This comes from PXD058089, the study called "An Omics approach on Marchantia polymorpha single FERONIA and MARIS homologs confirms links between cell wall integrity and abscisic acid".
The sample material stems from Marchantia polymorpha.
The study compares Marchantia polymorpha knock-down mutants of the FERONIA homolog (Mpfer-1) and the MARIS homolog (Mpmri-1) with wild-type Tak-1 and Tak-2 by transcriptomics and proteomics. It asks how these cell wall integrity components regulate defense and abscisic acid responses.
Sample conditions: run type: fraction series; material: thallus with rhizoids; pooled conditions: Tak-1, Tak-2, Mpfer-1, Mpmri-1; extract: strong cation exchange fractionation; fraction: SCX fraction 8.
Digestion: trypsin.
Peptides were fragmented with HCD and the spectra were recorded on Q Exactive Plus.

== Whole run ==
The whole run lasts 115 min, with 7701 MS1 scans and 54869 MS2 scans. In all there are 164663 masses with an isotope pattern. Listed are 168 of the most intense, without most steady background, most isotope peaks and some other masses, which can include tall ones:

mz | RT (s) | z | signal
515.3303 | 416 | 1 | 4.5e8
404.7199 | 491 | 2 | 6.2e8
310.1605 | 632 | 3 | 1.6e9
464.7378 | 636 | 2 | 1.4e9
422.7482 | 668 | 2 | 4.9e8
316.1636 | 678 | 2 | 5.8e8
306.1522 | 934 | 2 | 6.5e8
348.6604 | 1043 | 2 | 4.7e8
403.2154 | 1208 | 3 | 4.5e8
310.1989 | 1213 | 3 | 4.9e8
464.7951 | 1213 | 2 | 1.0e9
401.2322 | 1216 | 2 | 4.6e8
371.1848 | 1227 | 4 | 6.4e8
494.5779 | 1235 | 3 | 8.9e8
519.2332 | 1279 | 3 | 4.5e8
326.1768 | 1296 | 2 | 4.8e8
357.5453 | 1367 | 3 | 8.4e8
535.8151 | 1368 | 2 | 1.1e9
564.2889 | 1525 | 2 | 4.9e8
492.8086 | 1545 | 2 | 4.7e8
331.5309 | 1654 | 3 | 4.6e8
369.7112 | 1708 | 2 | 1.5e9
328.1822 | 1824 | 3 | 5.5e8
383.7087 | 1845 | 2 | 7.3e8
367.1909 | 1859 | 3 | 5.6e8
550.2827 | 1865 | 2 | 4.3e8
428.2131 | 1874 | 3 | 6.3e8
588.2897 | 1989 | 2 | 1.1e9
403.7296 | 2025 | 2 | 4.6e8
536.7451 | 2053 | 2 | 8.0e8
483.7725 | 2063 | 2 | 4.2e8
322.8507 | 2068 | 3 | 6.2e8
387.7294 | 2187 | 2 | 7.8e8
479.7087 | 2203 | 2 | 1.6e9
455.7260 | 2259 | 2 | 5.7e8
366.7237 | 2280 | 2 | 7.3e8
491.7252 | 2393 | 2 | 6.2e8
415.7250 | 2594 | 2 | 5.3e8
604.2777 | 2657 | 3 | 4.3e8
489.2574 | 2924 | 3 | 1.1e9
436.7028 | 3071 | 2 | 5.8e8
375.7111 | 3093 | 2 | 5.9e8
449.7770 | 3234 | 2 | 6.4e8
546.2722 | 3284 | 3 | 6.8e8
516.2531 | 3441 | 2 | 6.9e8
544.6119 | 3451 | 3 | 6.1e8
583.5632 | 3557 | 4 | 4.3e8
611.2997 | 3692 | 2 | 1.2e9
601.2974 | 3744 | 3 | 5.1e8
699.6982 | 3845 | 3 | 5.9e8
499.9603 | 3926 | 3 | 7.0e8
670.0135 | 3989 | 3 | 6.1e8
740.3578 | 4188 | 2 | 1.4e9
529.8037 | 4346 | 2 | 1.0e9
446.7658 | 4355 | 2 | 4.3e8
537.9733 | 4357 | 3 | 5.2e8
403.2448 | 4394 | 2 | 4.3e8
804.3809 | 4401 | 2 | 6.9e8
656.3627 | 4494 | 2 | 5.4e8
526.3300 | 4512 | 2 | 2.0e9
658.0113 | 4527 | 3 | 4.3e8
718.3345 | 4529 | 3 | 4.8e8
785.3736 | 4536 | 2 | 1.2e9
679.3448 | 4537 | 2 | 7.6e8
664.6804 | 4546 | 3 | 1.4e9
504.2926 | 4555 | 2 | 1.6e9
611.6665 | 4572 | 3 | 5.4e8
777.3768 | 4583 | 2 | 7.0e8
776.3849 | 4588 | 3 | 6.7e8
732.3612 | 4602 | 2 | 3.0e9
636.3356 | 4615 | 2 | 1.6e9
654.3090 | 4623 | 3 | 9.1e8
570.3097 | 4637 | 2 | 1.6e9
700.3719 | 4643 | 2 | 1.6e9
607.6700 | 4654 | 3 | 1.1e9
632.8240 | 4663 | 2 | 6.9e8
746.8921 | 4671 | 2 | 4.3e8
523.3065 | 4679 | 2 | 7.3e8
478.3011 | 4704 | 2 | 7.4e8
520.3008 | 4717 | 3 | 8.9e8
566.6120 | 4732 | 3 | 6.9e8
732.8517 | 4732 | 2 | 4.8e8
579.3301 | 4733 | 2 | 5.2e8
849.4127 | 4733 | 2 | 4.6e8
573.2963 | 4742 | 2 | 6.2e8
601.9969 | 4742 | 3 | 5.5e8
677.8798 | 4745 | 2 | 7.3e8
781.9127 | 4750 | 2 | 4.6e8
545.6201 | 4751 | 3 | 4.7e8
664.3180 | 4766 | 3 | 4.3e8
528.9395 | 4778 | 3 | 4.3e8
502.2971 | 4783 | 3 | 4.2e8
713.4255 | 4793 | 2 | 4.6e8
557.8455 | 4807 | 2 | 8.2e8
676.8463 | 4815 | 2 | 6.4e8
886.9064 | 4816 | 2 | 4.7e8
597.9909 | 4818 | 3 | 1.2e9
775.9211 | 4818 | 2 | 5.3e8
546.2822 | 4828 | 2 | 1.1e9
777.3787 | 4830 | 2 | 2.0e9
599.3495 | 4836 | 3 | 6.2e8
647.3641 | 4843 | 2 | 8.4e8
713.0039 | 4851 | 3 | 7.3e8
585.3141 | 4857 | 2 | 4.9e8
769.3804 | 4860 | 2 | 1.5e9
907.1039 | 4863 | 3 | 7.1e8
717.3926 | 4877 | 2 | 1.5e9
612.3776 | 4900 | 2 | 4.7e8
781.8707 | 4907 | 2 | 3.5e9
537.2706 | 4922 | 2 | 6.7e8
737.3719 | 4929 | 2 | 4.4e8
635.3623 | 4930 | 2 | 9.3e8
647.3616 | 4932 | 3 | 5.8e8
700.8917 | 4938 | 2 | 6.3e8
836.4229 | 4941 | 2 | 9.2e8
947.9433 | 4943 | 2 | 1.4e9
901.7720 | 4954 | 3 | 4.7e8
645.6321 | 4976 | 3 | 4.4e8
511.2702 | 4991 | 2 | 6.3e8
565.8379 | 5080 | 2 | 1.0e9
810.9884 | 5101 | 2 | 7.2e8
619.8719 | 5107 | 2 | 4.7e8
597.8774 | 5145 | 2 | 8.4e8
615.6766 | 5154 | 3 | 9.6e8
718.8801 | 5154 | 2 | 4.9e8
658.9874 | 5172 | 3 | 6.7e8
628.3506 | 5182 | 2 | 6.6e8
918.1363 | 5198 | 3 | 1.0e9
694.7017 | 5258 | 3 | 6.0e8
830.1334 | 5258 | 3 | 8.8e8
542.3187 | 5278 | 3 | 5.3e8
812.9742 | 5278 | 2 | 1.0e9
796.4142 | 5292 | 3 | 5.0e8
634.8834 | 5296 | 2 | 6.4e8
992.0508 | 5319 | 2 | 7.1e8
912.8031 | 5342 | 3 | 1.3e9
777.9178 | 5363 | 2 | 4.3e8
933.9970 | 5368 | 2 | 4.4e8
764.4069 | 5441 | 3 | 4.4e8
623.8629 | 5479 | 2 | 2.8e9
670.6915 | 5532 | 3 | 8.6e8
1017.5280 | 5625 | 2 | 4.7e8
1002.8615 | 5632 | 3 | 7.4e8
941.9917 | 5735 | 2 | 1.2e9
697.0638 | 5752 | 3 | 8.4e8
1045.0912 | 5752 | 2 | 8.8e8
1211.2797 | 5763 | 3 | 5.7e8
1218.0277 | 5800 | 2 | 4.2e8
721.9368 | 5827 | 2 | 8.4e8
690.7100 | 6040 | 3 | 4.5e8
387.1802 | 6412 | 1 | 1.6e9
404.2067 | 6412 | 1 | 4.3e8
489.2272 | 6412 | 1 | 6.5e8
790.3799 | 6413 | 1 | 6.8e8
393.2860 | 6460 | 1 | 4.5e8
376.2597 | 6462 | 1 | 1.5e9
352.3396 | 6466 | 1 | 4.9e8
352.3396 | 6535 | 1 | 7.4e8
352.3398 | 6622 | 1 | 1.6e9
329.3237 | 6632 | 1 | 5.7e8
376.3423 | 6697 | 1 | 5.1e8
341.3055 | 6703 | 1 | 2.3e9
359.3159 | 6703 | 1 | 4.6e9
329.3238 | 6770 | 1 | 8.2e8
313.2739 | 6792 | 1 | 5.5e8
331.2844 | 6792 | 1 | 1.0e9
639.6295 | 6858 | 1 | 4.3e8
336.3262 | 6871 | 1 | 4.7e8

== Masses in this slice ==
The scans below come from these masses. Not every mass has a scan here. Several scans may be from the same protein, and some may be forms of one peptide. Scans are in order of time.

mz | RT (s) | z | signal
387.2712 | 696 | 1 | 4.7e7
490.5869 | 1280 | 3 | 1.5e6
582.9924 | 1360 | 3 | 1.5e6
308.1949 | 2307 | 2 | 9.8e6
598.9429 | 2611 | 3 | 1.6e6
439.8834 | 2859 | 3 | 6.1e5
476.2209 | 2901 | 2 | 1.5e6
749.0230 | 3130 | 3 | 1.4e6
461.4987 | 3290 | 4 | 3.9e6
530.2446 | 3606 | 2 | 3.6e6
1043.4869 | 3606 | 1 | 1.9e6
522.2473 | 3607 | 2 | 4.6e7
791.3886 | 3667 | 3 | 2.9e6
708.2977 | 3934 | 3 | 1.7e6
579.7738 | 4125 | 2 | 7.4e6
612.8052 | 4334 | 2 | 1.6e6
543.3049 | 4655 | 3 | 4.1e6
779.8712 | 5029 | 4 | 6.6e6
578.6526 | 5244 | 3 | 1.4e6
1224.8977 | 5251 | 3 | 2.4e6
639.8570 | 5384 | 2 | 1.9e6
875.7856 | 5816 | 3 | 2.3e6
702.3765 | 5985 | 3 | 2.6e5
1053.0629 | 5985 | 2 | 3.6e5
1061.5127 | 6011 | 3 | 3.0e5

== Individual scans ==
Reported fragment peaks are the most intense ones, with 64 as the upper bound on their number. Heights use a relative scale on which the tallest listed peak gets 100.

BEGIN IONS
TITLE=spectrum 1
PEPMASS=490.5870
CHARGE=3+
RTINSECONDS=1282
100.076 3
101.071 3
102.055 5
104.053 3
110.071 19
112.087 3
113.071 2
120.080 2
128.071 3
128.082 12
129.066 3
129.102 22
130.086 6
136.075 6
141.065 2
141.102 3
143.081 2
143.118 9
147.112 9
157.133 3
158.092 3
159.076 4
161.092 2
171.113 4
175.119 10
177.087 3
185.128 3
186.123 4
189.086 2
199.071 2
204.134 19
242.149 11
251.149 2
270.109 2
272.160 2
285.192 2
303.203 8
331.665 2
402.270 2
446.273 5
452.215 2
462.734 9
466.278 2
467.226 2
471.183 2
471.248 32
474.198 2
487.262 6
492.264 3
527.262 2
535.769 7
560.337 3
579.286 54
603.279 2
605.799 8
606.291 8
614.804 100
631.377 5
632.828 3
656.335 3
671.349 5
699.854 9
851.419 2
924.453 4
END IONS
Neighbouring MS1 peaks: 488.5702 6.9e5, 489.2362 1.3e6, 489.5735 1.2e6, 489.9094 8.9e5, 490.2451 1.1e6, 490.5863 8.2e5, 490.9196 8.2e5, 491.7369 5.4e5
Fragment ions:
a2: 101.071
E immonium: 102.055
R-NH3 immonium: 112.087
b2: 129.066
internal-AS-H2O: 141.065
internal-GI-CO: 143.118
internal-IA-CO: 157.133
y1-NH3: 158.092
internal-AS: 159.076
internal-GI: 171.113
y1: 175.119
internal-IA: 185.128
b3: 242.149
internal-IAS: 272.160
y8-NH3^2: 462.734
y8^2: 471.248
y4: 487.262
y9^2: 535.769
y10^2: 579.286
y11-H2O^2: 605.799
y11-NH3^2: 606.291
y11^2: 614.804
y12^2: 671.349
y13^2: 699.854
Sequence: AGIASEPNSRPTNR
Reliability: 99%
Source protein: RNA polymerase II subunit 5-mediating protein homolog (Mp_7g07450, A0AAF6BX38)

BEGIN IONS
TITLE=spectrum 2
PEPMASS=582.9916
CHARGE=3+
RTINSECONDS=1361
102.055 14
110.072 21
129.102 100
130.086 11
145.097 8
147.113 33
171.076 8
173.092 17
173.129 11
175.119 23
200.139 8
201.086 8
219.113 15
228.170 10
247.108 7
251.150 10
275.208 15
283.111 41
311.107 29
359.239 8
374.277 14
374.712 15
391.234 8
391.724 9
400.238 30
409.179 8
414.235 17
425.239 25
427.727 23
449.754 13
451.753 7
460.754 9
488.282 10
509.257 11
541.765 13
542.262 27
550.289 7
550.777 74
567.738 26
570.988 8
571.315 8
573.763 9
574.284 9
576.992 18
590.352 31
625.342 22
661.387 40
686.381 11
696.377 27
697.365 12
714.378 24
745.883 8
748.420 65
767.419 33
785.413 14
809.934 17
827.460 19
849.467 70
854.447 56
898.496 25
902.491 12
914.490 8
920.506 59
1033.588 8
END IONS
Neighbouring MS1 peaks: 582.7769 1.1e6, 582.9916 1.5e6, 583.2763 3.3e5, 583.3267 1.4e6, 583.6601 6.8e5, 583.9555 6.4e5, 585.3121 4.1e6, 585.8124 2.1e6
Fragment ions: no assignments
Sequence: unknown
A peptide near this m/z would explain some peaks: M(ox)YSAAHEAIR [z=2] - y1 175.119, b2 311.107, y3 359.239, y4 488.282, y5 625.342, y6 696.377, y7 767.419, y8 854.447

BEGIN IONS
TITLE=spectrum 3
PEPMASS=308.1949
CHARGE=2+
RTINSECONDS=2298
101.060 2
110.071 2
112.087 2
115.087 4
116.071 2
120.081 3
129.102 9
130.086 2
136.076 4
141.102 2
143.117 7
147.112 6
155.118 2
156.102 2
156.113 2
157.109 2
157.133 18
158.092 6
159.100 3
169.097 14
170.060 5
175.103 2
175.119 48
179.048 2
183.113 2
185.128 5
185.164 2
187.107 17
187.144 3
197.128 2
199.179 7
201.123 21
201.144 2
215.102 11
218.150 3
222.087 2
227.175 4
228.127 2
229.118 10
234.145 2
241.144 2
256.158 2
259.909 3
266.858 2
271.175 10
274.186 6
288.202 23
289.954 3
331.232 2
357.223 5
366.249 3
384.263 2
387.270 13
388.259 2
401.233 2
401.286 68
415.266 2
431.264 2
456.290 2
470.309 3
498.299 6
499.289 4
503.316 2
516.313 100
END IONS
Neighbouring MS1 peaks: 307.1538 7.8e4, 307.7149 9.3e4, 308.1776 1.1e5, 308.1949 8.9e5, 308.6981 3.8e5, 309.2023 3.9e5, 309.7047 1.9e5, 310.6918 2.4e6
Fragment ions:
y1-H2O: 129.102
y1-NH3: 130.086
a2: 143.117
y1: 147.112
y2-NH3: 201.123
y2: 218.150
y4: 388.259
y6-NH3: 499.289
y6: 516.313
Sequence: VAGIGAK
Reliability: 30%
Also possible: VGAAIGK (10%)
Source protein: Sister chromatid cohesion protein (AXG93_3036s1100, A0A176W8L2), if the peptide is right

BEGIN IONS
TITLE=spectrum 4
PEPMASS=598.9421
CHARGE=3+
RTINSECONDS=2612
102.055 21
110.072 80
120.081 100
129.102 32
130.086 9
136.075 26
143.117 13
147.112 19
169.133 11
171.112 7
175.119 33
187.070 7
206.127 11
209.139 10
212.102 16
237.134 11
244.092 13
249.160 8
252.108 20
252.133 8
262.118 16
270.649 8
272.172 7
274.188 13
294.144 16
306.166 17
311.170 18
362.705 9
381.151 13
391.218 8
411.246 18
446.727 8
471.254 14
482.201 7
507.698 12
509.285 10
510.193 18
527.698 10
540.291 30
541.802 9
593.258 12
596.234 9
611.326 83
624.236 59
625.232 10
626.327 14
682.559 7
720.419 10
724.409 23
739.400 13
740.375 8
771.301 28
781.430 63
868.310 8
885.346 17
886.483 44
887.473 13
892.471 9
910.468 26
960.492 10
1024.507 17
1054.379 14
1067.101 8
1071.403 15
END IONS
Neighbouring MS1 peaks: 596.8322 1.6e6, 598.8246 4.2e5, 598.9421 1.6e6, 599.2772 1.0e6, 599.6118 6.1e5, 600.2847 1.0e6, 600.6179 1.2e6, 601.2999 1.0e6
Fragment ions:
E immonium: 102.055
H immonium: 110.072
F immonium: 120.081
internal-GL-CO: 143.117
internal-GL: 171.112
y1: 175.119
internal-EG: 187.070
y3^2: 206.127
internal-HV-CO: 209.139
internal-HV: 237.134
internal-NE: 244.092
b2: 252.108
internal-NF: 262.118
y4^2: 270.649
y2: 274.188
y5^2: 306.166
y6^2: 362.705
b3: 381.151
y7^2: 391.218
y3: 411.246
a4: 482.201
b8^2: 507.698
b4: 510.193
b9-NH3^2: 527.698
y4: 540.291
parent-NH3^3: 593.258
y5: 611.326
b5: 624.236
y6: 724.409
b6: 771.301
y7: 781.430
b7-NH3: 868.310
b7: 885.346
y8-H2O: 892.471
y8: 910.468
y9: 1024.507
b9-NH3: 1054.379
b9: 1071.403
Sequence: HNEENFNEGLAEHVR
Reliability: 99%
Source protein: Activating signal cointegrator 1 complex subunit 3 (Mp_7g00250, A0AAF6BUN6)

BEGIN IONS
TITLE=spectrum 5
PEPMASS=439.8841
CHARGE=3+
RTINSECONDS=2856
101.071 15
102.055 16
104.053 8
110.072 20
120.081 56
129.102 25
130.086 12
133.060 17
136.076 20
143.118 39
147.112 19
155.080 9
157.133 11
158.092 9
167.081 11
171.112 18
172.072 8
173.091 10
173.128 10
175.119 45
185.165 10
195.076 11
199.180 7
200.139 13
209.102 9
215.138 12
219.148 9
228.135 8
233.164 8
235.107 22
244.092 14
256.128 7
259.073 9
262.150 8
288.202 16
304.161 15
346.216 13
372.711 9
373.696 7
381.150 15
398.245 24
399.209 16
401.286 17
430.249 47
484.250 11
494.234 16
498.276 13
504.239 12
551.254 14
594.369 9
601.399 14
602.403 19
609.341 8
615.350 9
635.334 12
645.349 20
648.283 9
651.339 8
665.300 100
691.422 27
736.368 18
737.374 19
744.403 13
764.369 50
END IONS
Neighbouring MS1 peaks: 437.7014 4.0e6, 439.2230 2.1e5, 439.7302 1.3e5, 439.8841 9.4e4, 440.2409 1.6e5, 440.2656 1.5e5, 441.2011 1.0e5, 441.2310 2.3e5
Fragment ions:
Q immonium: 101.071
M immonium: 104.053
H immonium: 110.072
F immonium: 120.081
y1-NH3: 158.092
y1: 175.119
b2: 244.092
y2: 262.150
y6^2: 372.711
y3: 399.209
y4: 498.276
y5: 645.349
Sequence: DQQAMVFVHSR
Reliability: 99%
Source protein: Activating signal cointegrator 1 complex subunit 3 (Mp_7g00250, A0AAF6BUN6)

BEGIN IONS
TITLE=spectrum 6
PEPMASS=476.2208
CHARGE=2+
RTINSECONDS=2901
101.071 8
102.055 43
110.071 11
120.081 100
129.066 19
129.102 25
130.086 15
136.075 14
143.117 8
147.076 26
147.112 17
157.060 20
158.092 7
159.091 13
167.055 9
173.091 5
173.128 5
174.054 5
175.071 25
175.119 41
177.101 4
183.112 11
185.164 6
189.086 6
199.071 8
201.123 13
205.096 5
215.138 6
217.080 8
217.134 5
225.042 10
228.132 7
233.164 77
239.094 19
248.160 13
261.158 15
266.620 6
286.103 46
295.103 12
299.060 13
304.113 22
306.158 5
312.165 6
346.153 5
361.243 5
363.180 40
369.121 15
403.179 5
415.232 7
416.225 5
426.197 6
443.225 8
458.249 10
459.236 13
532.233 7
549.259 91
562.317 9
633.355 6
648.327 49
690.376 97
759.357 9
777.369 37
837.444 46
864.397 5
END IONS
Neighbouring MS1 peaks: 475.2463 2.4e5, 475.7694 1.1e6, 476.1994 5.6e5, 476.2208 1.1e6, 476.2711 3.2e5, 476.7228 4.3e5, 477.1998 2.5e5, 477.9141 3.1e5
Fragment ions:
E immonium: 102.055
a2: 147.076
b2-H2O: 157.060
y1-NH3: 158.092
W immonium: 159.091
b2: 175.071
y1: 175.119
y4-NH3^2: 266.620
b3-H2O: 286.103
b3: 304.113
y2: 306.158
y3-NH3: 346.153
y3: 363.180
b4: 403.179
y4-NH3: 532.233
y4: 549.259
y5: 648.327
y6-H2O: 759.357
y6: 777.369
y7: 864.397
Sequence: SSEVWGMR
Reliability: 99%
Source protein: Mur ligase central domain-containing protein (Mp_5g17540, A0AAF6BJD8)
Likely also present: IFGASNITK [z=2] - y1 147.112, y2 248.160, b2 261.158, y3 361.243, y5 562.317, y6 633.355, y7 690.376, y8 837.444

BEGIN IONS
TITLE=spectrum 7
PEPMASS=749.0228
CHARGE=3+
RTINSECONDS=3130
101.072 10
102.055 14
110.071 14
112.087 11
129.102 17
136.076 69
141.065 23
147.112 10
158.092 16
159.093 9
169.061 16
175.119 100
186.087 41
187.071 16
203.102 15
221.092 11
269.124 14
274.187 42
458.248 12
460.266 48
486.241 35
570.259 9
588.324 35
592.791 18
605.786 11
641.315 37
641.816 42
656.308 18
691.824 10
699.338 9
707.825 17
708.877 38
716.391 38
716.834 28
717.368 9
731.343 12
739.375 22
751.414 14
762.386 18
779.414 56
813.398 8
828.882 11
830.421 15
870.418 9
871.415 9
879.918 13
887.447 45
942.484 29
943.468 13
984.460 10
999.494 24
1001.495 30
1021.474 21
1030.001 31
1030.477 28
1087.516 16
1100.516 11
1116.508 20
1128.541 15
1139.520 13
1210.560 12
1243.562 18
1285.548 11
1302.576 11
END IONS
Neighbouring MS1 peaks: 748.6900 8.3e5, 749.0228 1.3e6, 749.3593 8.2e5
Fragment ions:
Q immonium: 101.072
E immonium: 102.055
R-NH3 immonium: 112.087
Y immonium: 136.076
a2: 158.092
W immonium: 159.093
b2-NH3: 169.061
y1: 175.119
b2: 186.087
internal-GE: 187.071
internal-YG: 221.092
y2: 274.187
a5: 458.248
y3: 460.266
b5: 486.241
y4: 588.324
b14^2: 707.825
y5: 716.391
b8-NH3: 762.386
b8: 779.414
y6-NH3: 813.398
b16^2: 828.882
y6: 830.421
y7-NH3: 870.418
y15-NH3^2: 871.415
y15^2: 879.918
y7: 887.447
b9: 942.484
y8-NH3: 984.460
b10: 999.494
y8: 1001.495
y18-NH3^2: 1021.474
y18^2: 1030.001
y9: 1116.508
b11: 1128.541
b12: 1243.562
y11-NH3: 1285.548
y11: 1302.576
Sequence: ANGSRPPVYGEDNGNQQWVR as its M+1 isotope
Reliability: 99%
Source protein: Cytochrome b561 and DOMON domain-containing protein (AXG93_4831s1000, A0A176W9U2)

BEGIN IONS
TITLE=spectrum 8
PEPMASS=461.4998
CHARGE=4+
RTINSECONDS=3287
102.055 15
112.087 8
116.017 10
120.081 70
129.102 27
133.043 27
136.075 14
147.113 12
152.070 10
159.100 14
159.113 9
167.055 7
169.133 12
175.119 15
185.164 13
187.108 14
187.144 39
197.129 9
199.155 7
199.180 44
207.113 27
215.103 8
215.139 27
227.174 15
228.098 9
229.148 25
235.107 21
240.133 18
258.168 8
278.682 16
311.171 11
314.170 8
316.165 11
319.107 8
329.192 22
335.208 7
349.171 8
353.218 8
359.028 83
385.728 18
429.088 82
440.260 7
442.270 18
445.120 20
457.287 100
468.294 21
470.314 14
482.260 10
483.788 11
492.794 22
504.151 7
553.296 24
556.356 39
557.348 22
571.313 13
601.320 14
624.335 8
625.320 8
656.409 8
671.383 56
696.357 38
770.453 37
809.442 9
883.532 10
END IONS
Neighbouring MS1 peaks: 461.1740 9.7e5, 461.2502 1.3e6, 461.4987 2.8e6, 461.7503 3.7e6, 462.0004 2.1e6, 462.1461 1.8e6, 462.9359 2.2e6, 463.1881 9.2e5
Fragment ions:
a1: 102.055
R-NH3 immonium: 112.087
y1-H2O: 129.102
C(cam) immonium: 133.043
y1: 147.113
y4^2: 229.148
b2-H2O: 240.133
y5^2: 278.682
internal-LEA: 314.170
internal-GC(cam)T: 319.107
b3-H2O: 353.218
y7^2: 385.728
y4-NH3: 440.260
y8^2: 442.270
y4: 457.287
b4-H2O: 482.260
y9-H2O^2: 483.788
y9^2: 492.794
b5-H2O: 553.296
y5: 556.356
b5: 571.313
y11^2: 601.320
b6-H2O: 624.335
b6-NH3: 625.320
y6: 671.383
y7: 770.453
y8: 883.532
Sequence: EKLEAAGC(cam)TLVDVPGRK
Reliability: 99%
Source protein: Large ribosomal subunit protein uL15/eL18 domain-containing protein (AXG93_1864s1060, A0A176WPF5)

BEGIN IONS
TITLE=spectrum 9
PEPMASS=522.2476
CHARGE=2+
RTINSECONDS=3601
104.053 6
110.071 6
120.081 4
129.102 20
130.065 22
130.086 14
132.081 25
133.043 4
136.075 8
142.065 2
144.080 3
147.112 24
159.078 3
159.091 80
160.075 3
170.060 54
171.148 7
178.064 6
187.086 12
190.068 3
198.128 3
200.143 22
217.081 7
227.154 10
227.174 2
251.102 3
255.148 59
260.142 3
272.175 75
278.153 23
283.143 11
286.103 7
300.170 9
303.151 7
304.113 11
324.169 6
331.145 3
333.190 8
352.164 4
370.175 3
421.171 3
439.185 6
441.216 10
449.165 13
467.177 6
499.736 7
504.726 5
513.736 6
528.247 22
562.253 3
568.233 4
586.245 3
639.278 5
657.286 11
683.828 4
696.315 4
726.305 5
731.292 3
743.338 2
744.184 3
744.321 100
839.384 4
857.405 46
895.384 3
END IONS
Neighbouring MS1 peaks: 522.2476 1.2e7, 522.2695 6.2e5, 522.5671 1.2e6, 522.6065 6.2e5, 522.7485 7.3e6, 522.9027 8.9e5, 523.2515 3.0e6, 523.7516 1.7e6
Fragment ions:
M immonium: 104.053
y1-H2O: 129.102
y1-NH3: 130.086
Y immonium: 136.075
y1: 147.112
W immonium: 159.091
internal-SE: 217.081
internal-SY: 251.102
y2-H2O: 260.142
a2: 272.175
y2: 278.153
internal-SES-H2O: 286.103
b2: 300.170
internal-SES: 304.113
y3: 441.216
internal-SESY: 467.177
parent-NH3^2: 513.736
y4: 528.247
y5-H2O: 639.278
y5: 657.286
y6-H2O: 726.305
y6: 744.321
y7: 857.405
Sequence: WLSESYMK
Reliability: 99%
Source protein: Large ribosomal subunit protein uL15/eL18 domain-containing protein (AXG93_1864s1060, A0A176WPF5)

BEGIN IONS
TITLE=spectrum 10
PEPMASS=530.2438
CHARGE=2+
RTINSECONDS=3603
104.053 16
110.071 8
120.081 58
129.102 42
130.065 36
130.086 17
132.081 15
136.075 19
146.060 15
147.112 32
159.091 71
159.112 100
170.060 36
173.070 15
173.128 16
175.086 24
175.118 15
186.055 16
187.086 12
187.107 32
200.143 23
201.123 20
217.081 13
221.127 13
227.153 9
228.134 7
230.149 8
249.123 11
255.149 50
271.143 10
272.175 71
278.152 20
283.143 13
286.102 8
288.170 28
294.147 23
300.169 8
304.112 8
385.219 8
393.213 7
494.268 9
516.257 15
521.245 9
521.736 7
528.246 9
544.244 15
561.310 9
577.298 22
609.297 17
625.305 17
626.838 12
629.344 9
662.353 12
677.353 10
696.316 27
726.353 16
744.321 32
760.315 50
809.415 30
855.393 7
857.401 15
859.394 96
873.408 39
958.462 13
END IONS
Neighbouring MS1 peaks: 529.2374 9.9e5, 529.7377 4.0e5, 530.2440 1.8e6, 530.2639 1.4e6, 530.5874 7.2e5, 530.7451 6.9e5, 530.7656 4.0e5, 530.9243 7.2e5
Against scan 9, this peptide measures about 15.99 Da heavier. Recurring here: that scan's b2 and y1. Shifted by that mass: that scan's y2 to 294.147, y4 to 544.244, y6 to 760.315.
Fragment ions:
M immonium: 104.053
y1-H2O: 129.102
y1-NH3: 130.086
Y immonium: 136.075
y1: 147.112
W immonium: 159.091
y2-CH4SO: 230.149
a2: 272.175
internal-SES-H2O: 286.102
y2: 294.147
b2: 300.169
internal-SES: 304.112
y3-CH4SO: 393.213
y4: 544.244
y6-CH4SO: 696.316
y6: 760.315
y7-H2O: 855.393
Sequence: WLSESYM(ox)K
Reliability: 99%
Source protein: Large ribosomal subunit protein uL15/eL18 domain-containing protein (AXG93_1864s1060, A0A176WPF5)

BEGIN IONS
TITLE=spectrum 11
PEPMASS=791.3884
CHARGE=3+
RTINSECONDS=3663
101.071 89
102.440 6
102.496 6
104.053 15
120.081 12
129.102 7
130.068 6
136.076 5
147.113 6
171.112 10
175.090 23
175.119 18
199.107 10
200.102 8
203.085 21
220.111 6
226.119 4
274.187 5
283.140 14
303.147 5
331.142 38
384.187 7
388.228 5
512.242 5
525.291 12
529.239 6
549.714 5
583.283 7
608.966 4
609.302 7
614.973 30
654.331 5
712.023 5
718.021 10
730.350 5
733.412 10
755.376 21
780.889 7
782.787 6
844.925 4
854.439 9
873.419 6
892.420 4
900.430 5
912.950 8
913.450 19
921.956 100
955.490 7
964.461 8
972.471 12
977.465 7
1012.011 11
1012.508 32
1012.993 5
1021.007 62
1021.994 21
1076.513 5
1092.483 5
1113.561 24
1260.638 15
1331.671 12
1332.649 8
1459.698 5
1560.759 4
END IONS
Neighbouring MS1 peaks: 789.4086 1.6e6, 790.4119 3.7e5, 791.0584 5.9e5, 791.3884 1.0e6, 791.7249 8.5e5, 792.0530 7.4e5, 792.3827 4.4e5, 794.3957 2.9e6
Fragment ions:
Q immonium: 101.071
M immonium: 104.053
F immonium: 120.081
internal-PT-CO: 171.112
a2: 175.090
y1: 175.119
internal-PT: 199.107
internal-AQ: 200.102
b2: 203.085
internal-QP: 226.119
y2: 274.187
internal-PGQ: 283.140
a3: 303.147
b3: 331.142
internal-TPGQ: 384.187
y3: 388.228
internal-PGQTQ: 512.242
y4: 525.291
b5: 529.239
internal-PGQTQA: 583.283
y5: 654.331
y6: 755.376
y14^2: 780.889
y15^2: 844.925
y7: 854.439
y16^2: 873.419
y17-H2O^2: 912.950
y17-NH3^2: 913.450
y17^2: 921.956
y8: 955.490
y18^2: 972.471
y19-H2O^2: 1012.011
y9: 1012.508
y19^2: 1021.007
y20-NH3^2: 1076.513
y10: 1113.561
y11: 1260.638
y12: 1331.671
y14: 1560.759
Sequence: MAQPTPGQTQAFTGTVTEHNVR as its M+1 isotope
Reliability: 99%
Source protein: RNA polymerase II subunit 5-mediating protein homolog (Mp_7g07450, A0AAF6BX38)

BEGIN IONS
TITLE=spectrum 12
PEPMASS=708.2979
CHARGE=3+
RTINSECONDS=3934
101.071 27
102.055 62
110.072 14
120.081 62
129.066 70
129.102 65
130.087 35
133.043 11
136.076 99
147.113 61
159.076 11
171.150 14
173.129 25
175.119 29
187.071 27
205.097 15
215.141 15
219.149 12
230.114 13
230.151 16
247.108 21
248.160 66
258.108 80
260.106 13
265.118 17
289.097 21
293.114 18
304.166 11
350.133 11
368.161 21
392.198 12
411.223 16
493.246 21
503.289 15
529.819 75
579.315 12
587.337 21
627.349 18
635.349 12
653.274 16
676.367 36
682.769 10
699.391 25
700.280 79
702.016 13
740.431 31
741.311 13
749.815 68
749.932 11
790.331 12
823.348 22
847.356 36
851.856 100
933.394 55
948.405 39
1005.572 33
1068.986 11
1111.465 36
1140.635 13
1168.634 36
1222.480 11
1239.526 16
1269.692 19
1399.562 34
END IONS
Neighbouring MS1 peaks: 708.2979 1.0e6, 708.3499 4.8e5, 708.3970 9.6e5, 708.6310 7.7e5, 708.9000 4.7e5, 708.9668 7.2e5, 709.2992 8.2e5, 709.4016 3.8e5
Fragment ions:
a2: 101.071
E immonium: 102.055
H immonium: 110.072
F immonium: 120.081
b2: 129.066
y1-H2O: 129.102
y1-NH3: 130.087
C(cam) immonium: 133.043
Y immonium: 136.076
y1: 147.113
internal-TG: 159.076
internal-GE: 187.071
internal-GF: 205.097
a3: 230.114
internal-YT-H2O: 247.108
b3: 258.108
internal-VC(cam): 260.106
internal-YT: 265.118
internal-C(cam)Q: 289.097
internal-EY: 293.114
internal-GFV: 304.166
internal-GEY: 350.133
internal-YGF: 368.161
y4: 392.198
y5: 493.246
y6: 653.274
y12^2: 700.280
y13-NH3^2: 741.311
y13^2: 749.815
y7: 790.331
y14^2: 823.348
y8: 847.356
y15^2: 851.856
y16^2: 933.394
y9: 948.405
y10: 1111.465
y11: 1239.526
y12: 1399.562
Sequence: AGEYGFVC(cam)QYTGHC(cam)TGGMK
Reliability: 99%
Source protein: Phytocyanin domain-containing protein (AXG93_3658s1230, A0A176VM63)
Likely also present: LEDLRIPPAYTK [z=2] - y2 248.160, y3 411.223, y5 579.315, b5 627.349, y6 676.367, b6 740.431, b9 1005.572, b10 1168.634, b11 1269.692

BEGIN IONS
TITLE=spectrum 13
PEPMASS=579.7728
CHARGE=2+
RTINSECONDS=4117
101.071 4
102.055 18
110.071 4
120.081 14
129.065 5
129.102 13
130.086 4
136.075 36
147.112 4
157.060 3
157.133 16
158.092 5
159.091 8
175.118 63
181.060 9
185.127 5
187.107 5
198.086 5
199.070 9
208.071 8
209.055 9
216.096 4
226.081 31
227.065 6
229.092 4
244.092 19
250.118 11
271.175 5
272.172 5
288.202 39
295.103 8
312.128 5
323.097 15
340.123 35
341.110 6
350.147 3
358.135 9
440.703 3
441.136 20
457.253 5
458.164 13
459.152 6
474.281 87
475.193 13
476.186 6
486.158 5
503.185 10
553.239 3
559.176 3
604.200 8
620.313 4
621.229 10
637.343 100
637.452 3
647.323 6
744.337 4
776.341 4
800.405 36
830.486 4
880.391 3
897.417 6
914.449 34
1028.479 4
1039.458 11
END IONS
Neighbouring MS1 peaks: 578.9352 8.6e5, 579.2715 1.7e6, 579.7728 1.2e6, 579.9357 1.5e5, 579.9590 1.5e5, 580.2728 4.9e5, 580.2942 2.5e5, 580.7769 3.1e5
Fragment ions:
a1: 102.055
Y immonium: 136.075
y1-NH3: 158.092
W immonium: 159.091
y1: 175.118
a2: 216.096
b2-H2O: 226.081
b2-NH3: 227.065
internal-NN: 229.092
b2: 244.092
y2-NH3: 271.175
y2: 288.202
b3-H2O: 340.123
b3-NH3: 341.110
internal-YW: 350.147
b3: 358.135
y3-NH3: 457.253
y3: 474.281
b4-H2O: 503.185
y4-NH3: 620.313
y4: 637.343
y5: 800.405
y6-NH3: 897.417
y6: 914.449
Sequence: ENNYYWLR as its M+1 isotope
Reliability: 90%

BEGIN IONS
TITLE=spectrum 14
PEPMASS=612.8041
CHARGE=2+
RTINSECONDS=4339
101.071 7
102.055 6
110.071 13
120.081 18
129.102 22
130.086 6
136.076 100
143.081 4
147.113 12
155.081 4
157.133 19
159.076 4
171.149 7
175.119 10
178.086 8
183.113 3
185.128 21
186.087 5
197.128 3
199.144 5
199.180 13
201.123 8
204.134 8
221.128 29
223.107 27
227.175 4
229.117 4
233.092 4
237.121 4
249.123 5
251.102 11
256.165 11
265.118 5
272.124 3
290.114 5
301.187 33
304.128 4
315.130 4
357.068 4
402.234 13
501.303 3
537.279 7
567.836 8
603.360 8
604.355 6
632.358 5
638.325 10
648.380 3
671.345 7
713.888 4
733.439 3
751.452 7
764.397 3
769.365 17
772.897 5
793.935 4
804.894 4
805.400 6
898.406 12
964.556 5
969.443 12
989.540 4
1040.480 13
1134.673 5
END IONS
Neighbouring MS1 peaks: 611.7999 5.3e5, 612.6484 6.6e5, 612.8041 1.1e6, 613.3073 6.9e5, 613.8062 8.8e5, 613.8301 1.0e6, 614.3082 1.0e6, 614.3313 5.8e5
Fragment ions:
E immonium: 102.055
F immonium: 120.081
a2: 157.133
y1: 175.119
b2: 185.128
b3: 256.165
internal-AAE: 272.124
y5: 537.279
y6: 638.325
y7: 769.365
y8: 898.406
y9: 969.443
y10: 1040.480
Sequence: ALAAEMTSAFGR
Reliability: 99%
Source protein: Activating signal cointegrator 1 complex subunit 3 (Mp_7g00250, A0AAF6BUN6)
Likely also present: YSGTYEGLNVHIVTPGK [z=3] - y1 147.113, y2 204.134, b2 251.102, y3 301.187, y4 402.234, y5 501.303, y9 964.556

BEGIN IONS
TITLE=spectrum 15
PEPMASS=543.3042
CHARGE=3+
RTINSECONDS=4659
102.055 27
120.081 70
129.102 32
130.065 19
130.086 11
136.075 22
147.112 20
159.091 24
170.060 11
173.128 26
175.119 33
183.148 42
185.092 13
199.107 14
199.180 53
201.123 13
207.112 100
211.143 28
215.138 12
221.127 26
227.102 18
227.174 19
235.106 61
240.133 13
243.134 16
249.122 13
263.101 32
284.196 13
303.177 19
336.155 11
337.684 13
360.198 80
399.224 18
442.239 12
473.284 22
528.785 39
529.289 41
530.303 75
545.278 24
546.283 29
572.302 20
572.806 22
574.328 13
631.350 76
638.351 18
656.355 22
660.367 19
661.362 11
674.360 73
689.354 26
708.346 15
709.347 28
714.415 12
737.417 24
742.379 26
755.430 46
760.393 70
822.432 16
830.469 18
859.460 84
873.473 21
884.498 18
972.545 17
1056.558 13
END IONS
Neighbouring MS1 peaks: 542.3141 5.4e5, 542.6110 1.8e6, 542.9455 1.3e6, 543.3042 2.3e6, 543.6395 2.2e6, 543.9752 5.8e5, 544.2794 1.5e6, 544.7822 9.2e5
Fragment ions:
a1: 102.055
y1: 175.119
b2-H2O: 240.133
internal-IAV: 284.196
y3: 303.177
y4: 360.198
internal-VDIA: 399.224
y5: 473.284
y6: 530.303
y7: 631.350
b6-H2O: 638.351
b6: 656.355
b7-H2O: 737.417
y8-H2O: 742.379
b7: 755.430
y8: 760.393
y9: 873.473
y10: 972.545
Sequence: EKVDIAVIETGLGGAR
Reliability: 99%
Source protein: Mur ligase central domain-containing protein (Mp_5g17540, A0AAF6BJD8)

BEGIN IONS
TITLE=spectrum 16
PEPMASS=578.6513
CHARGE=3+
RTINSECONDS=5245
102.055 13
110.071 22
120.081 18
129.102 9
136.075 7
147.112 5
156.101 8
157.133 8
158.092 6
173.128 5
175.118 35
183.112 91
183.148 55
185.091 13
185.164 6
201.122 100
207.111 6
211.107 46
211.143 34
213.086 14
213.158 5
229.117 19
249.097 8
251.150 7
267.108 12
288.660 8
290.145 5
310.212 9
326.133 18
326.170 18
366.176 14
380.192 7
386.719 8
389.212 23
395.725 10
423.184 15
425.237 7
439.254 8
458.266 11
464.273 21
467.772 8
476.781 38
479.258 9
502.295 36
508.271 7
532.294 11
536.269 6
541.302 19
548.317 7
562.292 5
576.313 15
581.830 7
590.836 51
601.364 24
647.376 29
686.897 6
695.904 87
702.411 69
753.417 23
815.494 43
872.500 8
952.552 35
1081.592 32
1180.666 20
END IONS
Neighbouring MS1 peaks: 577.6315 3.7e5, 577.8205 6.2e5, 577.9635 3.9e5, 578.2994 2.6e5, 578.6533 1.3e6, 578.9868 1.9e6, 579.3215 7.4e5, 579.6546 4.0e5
Fragment ions:
a1: 102.055
H immonium: 110.071
y1-NH3: 158.092
y1: 175.118
internal-PI-CO: 183.148
internal-DP-CO: 185.091
internal-IV-CO: 185.164
a2: 201.122
b2-H2O: 211.107
internal-PI: 211.143
internal-DP: 213.086
internal-IV: 213.158
b2: 229.117
internal-EH-H2O: 249.097
internal-HL: 251.150
internal-EH: 267.108
y2: 290.145
internal-PIV: 310.212
b3-H2O: 326.133
internal-DPI: 326.170
internal-VEH: 366.176
internal-EHL: 380.192
y3: 389.212
b4-H2O: 423.184
internal-VDPI: 425.237
internal-PIVE: 439.254
y12^3: 464.273
y8-H2O^2: 467.772
y8^2: 476.781
internal-IVEH: 479.258
y4: 502.295
y9-H2O^2: 532.294
b5-H2O: 536.269
y9^2: 541.302
internal-PIVEH: 576.313
y10-H2O^2: 581.830
y10^2: 590.836
y5: 601.364
y11^2: 647.376
y12-H2O^2: 686.897
y12^2: 695.904
y6: 702.411
y13^2: 753.417
y7: 815.494
y8: 952.552
y9: 1081.592
y10: 1180.666
Sequence: EVDPIVEHLTVLVDR
Reliability: 99%
Source protein: Importin subunit alpha (AXG93_3902s1070, A0A176WBE4)

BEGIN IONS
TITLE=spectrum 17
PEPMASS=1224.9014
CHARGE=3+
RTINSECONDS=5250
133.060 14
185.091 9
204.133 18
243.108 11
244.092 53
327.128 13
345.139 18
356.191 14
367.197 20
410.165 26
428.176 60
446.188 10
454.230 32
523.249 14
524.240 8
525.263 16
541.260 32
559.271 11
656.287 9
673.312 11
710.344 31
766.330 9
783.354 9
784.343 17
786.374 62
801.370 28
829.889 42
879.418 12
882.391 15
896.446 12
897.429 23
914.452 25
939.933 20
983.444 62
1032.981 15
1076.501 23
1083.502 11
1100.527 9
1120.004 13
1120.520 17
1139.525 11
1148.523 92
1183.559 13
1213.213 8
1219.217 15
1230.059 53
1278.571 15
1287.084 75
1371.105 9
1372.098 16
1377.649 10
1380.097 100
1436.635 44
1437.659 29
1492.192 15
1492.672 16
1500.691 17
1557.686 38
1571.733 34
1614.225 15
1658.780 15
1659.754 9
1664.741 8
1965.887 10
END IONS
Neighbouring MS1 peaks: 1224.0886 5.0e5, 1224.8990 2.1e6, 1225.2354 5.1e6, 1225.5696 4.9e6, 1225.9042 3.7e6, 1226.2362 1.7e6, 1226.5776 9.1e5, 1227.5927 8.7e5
Fragment ions:
internal-SP: 185.091
y2: 204.133
internal-NQ: 243.108
b2: 244.092
b3-H2O: 327.128
b3: 345.139
internal-LNQ: 356.191
y3: 367.197
b4-H2O: 428.176
b4: 446.188
y4: 454.230
y5: 525.263
b5-H2O: 541.260
b5: 559.271
b6-NH3: 656.287
b6: 673.312
y7: 710.344
b7-H2O: 783.354
b7-NH3: 784.343
y16^2: 786.374
b7: 801.370
y17^2: 829.889
y9: 882.391
b8-H2O: 896.446
b8-NH3: 897.429
b8: 914.452
y19^2: 939.933
y10: 983.444
y21^2: 1032.981
y22^2: 1076.501
b9-NH3: 1083.502
b9: 1100.527
y23^2: 1120.004
y24-H2O^2: 1139.525
y24^2: 1148.523
y12: 1183.559
parent-NH3^3: 1219.217
y25^2: 1230.059
y26-NH3^2: 1278.571
y26^2: 1287.084
y27-H2O^2: 1371.105
b11: 1377.649
y27^2: 1380.097
y28^2: 1436.635
y29-NH3^2: 1492.192
y29^2: 1500.691
y30^2: 1557.686
y16: 1571.733
y31^2: 1614.225
y17: 1658.780
y20: 1965.887
Sequence: DQTTLNQLWNYGSSVSGYSPGPHSLTGDNAASYGK
Reliability: 99%
Source protein: Cytochrome b561 and DOMON domain-containing protein (AXG93_4831s1000, A0A176W9U2)

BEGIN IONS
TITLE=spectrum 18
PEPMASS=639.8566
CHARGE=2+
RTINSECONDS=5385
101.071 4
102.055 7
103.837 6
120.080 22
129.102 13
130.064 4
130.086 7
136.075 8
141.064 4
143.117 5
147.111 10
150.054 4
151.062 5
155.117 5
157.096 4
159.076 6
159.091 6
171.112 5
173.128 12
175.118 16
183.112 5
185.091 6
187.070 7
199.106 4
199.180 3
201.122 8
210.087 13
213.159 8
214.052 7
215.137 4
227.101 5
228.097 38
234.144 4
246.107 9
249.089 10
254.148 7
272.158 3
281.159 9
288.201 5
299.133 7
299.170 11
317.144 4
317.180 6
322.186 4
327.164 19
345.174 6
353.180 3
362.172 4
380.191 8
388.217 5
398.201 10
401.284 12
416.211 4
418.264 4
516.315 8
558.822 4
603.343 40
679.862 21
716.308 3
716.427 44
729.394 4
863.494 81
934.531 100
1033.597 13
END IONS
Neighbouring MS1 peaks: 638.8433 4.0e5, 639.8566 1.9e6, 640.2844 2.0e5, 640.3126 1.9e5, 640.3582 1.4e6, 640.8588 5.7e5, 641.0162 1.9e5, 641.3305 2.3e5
Fragment ions:
F immonium: 120.080
internal-VA-CO: 143.117
internal-VA: 171.112
internal-TV-CO: 173.128
y1: 175.118
internal-TV-H2O: 183.112
internal-TV: 201.122
b3-H2O: 228.097
b3: 246.107
internal-TVA-H2O: 254.148
internal-TVA: 272.158
y2: 288.201
a4: 317.180
b4-H2O: 327.164
b4: 345.174
a5: 388.217
b5-H2O: 398.201
y3: 401.284
b5: 416.211
y4: 516.315
y10-H2O^2: 558.822
y5: 603.343
y6: 716.427
y7: 863.494
y8: 934.531
y9: 1033.597
Sequence: GSTVAFISDILR
Reliability: 99%
Source protein: Mur ligase central domain-containing protein (Mp_5g17540, A0AAF6BJD8)

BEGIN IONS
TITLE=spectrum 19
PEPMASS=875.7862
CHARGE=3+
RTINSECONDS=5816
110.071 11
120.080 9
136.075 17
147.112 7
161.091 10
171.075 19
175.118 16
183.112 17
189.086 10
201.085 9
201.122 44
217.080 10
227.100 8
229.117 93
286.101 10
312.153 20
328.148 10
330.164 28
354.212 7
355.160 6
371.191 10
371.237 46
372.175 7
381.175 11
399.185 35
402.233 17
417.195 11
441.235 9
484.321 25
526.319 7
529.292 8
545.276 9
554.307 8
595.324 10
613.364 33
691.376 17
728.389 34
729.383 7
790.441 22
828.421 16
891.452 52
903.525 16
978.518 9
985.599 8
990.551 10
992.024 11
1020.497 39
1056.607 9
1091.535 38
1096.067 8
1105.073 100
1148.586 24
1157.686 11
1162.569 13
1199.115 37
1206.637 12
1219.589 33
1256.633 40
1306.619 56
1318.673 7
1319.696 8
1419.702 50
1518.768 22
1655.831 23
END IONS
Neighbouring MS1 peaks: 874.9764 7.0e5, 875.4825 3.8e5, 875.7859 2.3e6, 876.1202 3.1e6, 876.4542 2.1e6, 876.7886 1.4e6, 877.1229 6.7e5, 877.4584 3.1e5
Fragment ions:
H immonium: 110.071
Y immonium: 136.075
internal-TS-CO: 161.091
internal-TS-H2O: 171.075
y1: 175.118
internal-TS: 189.086
internal-AE: 201.085
a2: 201.122
internal-DT: 217.080
internal-PE: 227.100
b2: 229.117
b3-H2O: 312.153
internal-PET: 328.148
b3: 330.164
y3-NH3: 354.212
y3: 371.237
b4-H2O: 399.185
b4: 417.195
internal-PETL: 441.235
y4: 484.321
b10-H2O^2: 545.276
y5: 613.364
internal-PETLLH: 691.376
y6: 728.389
y15^2: 828.421
y7: 891.452
y18^2: 992.024
y8: 1020.497
y9: 1091.535
y20-H2O^2: 1096.067
y20^2: 1105.073
y21^2: 1148.586
y10: 1162.569
y22^2: 1199.115
b11: 1206.637
y11: 1219.589
y23^2: 1256.633
y12: 1306.619
y13: 1419.702
y14: 1518.768
y15: 1655.831
Sequence: IDTSPETLLHVLSGAAEYDELPVR
Reliability: 99%
Source protein: Activating signal cointegrator 1 complex subunit 3 (Mp_7g00250, A0AAF6BUN6)

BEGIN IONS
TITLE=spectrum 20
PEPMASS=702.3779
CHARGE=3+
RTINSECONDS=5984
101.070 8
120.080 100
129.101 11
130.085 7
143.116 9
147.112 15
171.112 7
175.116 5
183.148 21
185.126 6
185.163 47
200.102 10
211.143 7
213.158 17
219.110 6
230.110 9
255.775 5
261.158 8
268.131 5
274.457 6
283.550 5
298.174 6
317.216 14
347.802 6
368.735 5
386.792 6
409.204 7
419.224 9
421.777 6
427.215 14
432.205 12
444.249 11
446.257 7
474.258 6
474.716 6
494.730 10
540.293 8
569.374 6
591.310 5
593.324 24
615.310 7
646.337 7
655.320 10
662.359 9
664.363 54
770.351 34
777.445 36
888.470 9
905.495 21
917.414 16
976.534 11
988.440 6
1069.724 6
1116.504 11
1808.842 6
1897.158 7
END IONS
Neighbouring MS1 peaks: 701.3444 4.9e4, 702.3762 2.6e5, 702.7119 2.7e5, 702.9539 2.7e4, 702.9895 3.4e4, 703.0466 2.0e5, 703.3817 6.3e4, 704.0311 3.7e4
Fragment ions:
Q immonium: 101.070
F immonium: 120.080
y1-H2O: 129.101
y1-NH3: 130.085
internal-GI-CO: 143.116
y1: 147.112
internal-GI: 171.112
internal-PI-CO: 183.148
internal-LA: 185.126
a2: 185.163
internal-AQ: 200.102
internal-PI: 211.143
b2: 213.158
internal-FA: 219.110
internal-PIS: 298.174
y3: 317.216
internal-PISE: 427.215
y8-H2O^2: 444.249
y4: 446.257
y5: 593.324
internal-PISELD: 655.320
y6: 664.363
y7: 777.445
y8-NH3: 888.470
y8: 905.495
y9: 976.534
Sequence: LVPISELDDFAQLAFEGIK
Reliability: 99%
Source protein: Activating signal cointegrator 1 complex subunit 3 (Mp_7g00250, A0AAF6BUN6)

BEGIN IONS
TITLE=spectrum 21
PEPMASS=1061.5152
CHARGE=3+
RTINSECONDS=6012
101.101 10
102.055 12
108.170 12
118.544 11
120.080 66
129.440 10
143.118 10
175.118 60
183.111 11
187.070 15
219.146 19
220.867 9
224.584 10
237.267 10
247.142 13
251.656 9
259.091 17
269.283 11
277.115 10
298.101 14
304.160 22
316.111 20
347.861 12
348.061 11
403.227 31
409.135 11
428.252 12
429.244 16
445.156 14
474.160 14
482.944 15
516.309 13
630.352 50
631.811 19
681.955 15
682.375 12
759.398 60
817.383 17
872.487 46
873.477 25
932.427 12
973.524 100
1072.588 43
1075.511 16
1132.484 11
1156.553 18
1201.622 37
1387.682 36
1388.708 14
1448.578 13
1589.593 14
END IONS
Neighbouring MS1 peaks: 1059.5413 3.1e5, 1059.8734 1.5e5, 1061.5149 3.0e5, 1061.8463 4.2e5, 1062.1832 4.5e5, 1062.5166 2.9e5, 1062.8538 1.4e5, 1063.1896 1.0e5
Fragment ions:
E immonium: 102.055
F immonium: 120.080
y1: 175.118
internal-EG: 187.070
a2: 219.146
b2: 247.142
internal-EE: 259.091
internal-FE: 277.115
internal-EEG-H2O: 298.101
y2: 304.160
internal-EEG: 316.111
y3: 403.227
b4-H2O: 429.244
internal-EEGE: 445.156
y4: 516.309
y5: 630.352
y6: 759.398
b7-NH3: 817.383
y7: 872.487
y8: 973.524
y9: 1072.588
y10: 1201.622
y12: 1387.682
Sequence: FVTVNLC(cam)DIAEAGFEEGEEVTLENLVER
Reliability: 90%
Source protein: Large ribosomal subunit protein uL15/eL18 domain-containing protein (AXG93_1864s1060, A0A176WPF5)

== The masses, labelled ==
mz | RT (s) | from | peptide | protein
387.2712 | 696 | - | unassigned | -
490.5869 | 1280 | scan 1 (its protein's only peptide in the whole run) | AGIASEPNSRPTNR | RNA polymerase II subunit 5-mediating protein homolog (A0AAF6BX38) (rests on one peptide)
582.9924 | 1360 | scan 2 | unassigned | -
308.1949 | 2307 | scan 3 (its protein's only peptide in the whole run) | VAGIGAK (only a guess) | Sister chromatid cohesion protein (A0A176W8L2), if the peptide is right (rests on one peptide)
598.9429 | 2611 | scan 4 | HNEENFNEGLAEHVR | Activating signal cointegrator 1 complex subunit 3 (A0AAF6BUN6)
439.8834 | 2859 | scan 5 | DQQAMVFVHSR | Activating signal cointegrator 1 complex subunit 3 (A0AAF6BUN6)
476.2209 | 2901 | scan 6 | SSEVWGMR | Mur ligase central domain-containing protein (A0AAF6BJD8)
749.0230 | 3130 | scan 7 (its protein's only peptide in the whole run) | ANGSRPPVYGEDNGNQQWVR as its M+1 isotope | Cytochrome b561 and DOMON domain-containing protein (A0A176W9U2) (rests on one peptide)
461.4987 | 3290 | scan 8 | EKLEAAGC(cam)TLVDVPGRK | Large ribosomal subunit protein uL15/eL18 domain-containing protein (A0A176WPF5)
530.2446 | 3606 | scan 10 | WLSESYM(ox)K | Large ribosomal subunit protein uL15/eL18 domain-containing protein (A0A176WPF5)
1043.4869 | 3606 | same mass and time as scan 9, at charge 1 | WLSESYMK | Large ribosomal subunit protein uL15/eL18 domain-containing protein (A0A176WPF5)
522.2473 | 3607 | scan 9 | WLSESYMK | Large ribosomal subunit protein uL15/eL18 domain-containing protein (A0A176WPF5)
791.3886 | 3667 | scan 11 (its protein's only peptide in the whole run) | MAQPTPGQTQAFTGTVTEHNVR as its M+1 isotope | RNA polymerase II subunit 5-mediating protein homolog (A0AAF6BX38) (rests on one peptide)
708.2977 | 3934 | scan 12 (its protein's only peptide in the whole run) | AGEYGFVC(cam)QYTGHC(cam)TGGMK | Phytocyanin domain-containing protein (A0A176VM63) (rests on one peptide)
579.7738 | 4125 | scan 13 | ENNYYWLR as its M+1 isotope | -
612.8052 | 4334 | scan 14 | ALAAEMTSAFGR | Activating signal cointegrator 1 complex subunit 3 (A0AAF6BUN6)
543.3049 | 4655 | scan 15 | EKVDIAVIETGLGGAR | Mur ligase central domain-containing protein (A0AAF6BJD8)
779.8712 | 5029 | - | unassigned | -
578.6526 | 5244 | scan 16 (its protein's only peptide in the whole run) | EVDPIVEHLTVLVDR | Importin subunit alpha (A0A176WBE4) (rests on one peptide)
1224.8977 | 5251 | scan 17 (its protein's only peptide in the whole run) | DQTTLNQLWNYGSSVSGYSPGPHSLTGDNAASYGK | Cytochrome b561 and DOMON domain-containing protein (A0A176W9U2) (rests on one peptide)
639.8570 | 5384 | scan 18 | GSTVAFISDILR | Mur ligase central domain-containing protein (A0AAF6BJD8)
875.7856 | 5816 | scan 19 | IDTSPETLLHVLSGAAEYDELPVR | Activating signal cointegrator 1 complex subunit 3 (A0AAF6BUN6)
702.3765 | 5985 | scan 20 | LVPISELDDFAQLAFEGIK | Activating signal cointegrator 1 complex subunit 3 (A0AAF6BUN6)
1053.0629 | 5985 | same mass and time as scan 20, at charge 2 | LVPISELDDFAQLAFEGIK | Activating signal cointegrator 1 complex subunit 3 (A0AAF6BUN6)
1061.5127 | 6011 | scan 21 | FVTVNLC(cam)DIAEAGFEEGEEVTLENLVER | Large ribosomal subunit protein uL15/eL18 domain-containing protein (A0A176WPF5)

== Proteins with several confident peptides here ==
- Scans 1 and 11: 2 peptides of RNA polymerase II subunit 5-mediating protein homolog (Mp_7g07450, A0AAF6BX38). These scans cover residues 445-466 and 473-486 of its 527 residues.
- Scans 4, 5, 14, 19 and 20: 5 peptides of Activating signal cointegrator 1 complex subunit 3 (Mp_7g00250, A0AAF6BUN6). These scans cover residues 244-262, 328-339, 501-511 and 1623-1661 of its 1920 residues.
- Scans 6, 15 and 18: 3 peptides of Mur ligase central domain-containing protein (Mp_5g17540, A0AAF6BJD8). These scans cover residues 120-131, 205-220 and 335-342 of its 567 residues.
- Scans 7 and 17: 2 peptides of Cytochrome b561 and DOMON domain-containing protein (AXG93_4831s1000, A0A176W9U2). These scans cover residues 159-193 and 391-410 of its 414 residues.
- Scans 8, 9, 10 and 21: 3 peptides of Large ribosomal subunit protein uL15/eL18 domain-containing protein (AXG93_1864s1060, A0A176WPF5). These scans cover residues 157-184, 223-239 and 241-248 of its 268 residues.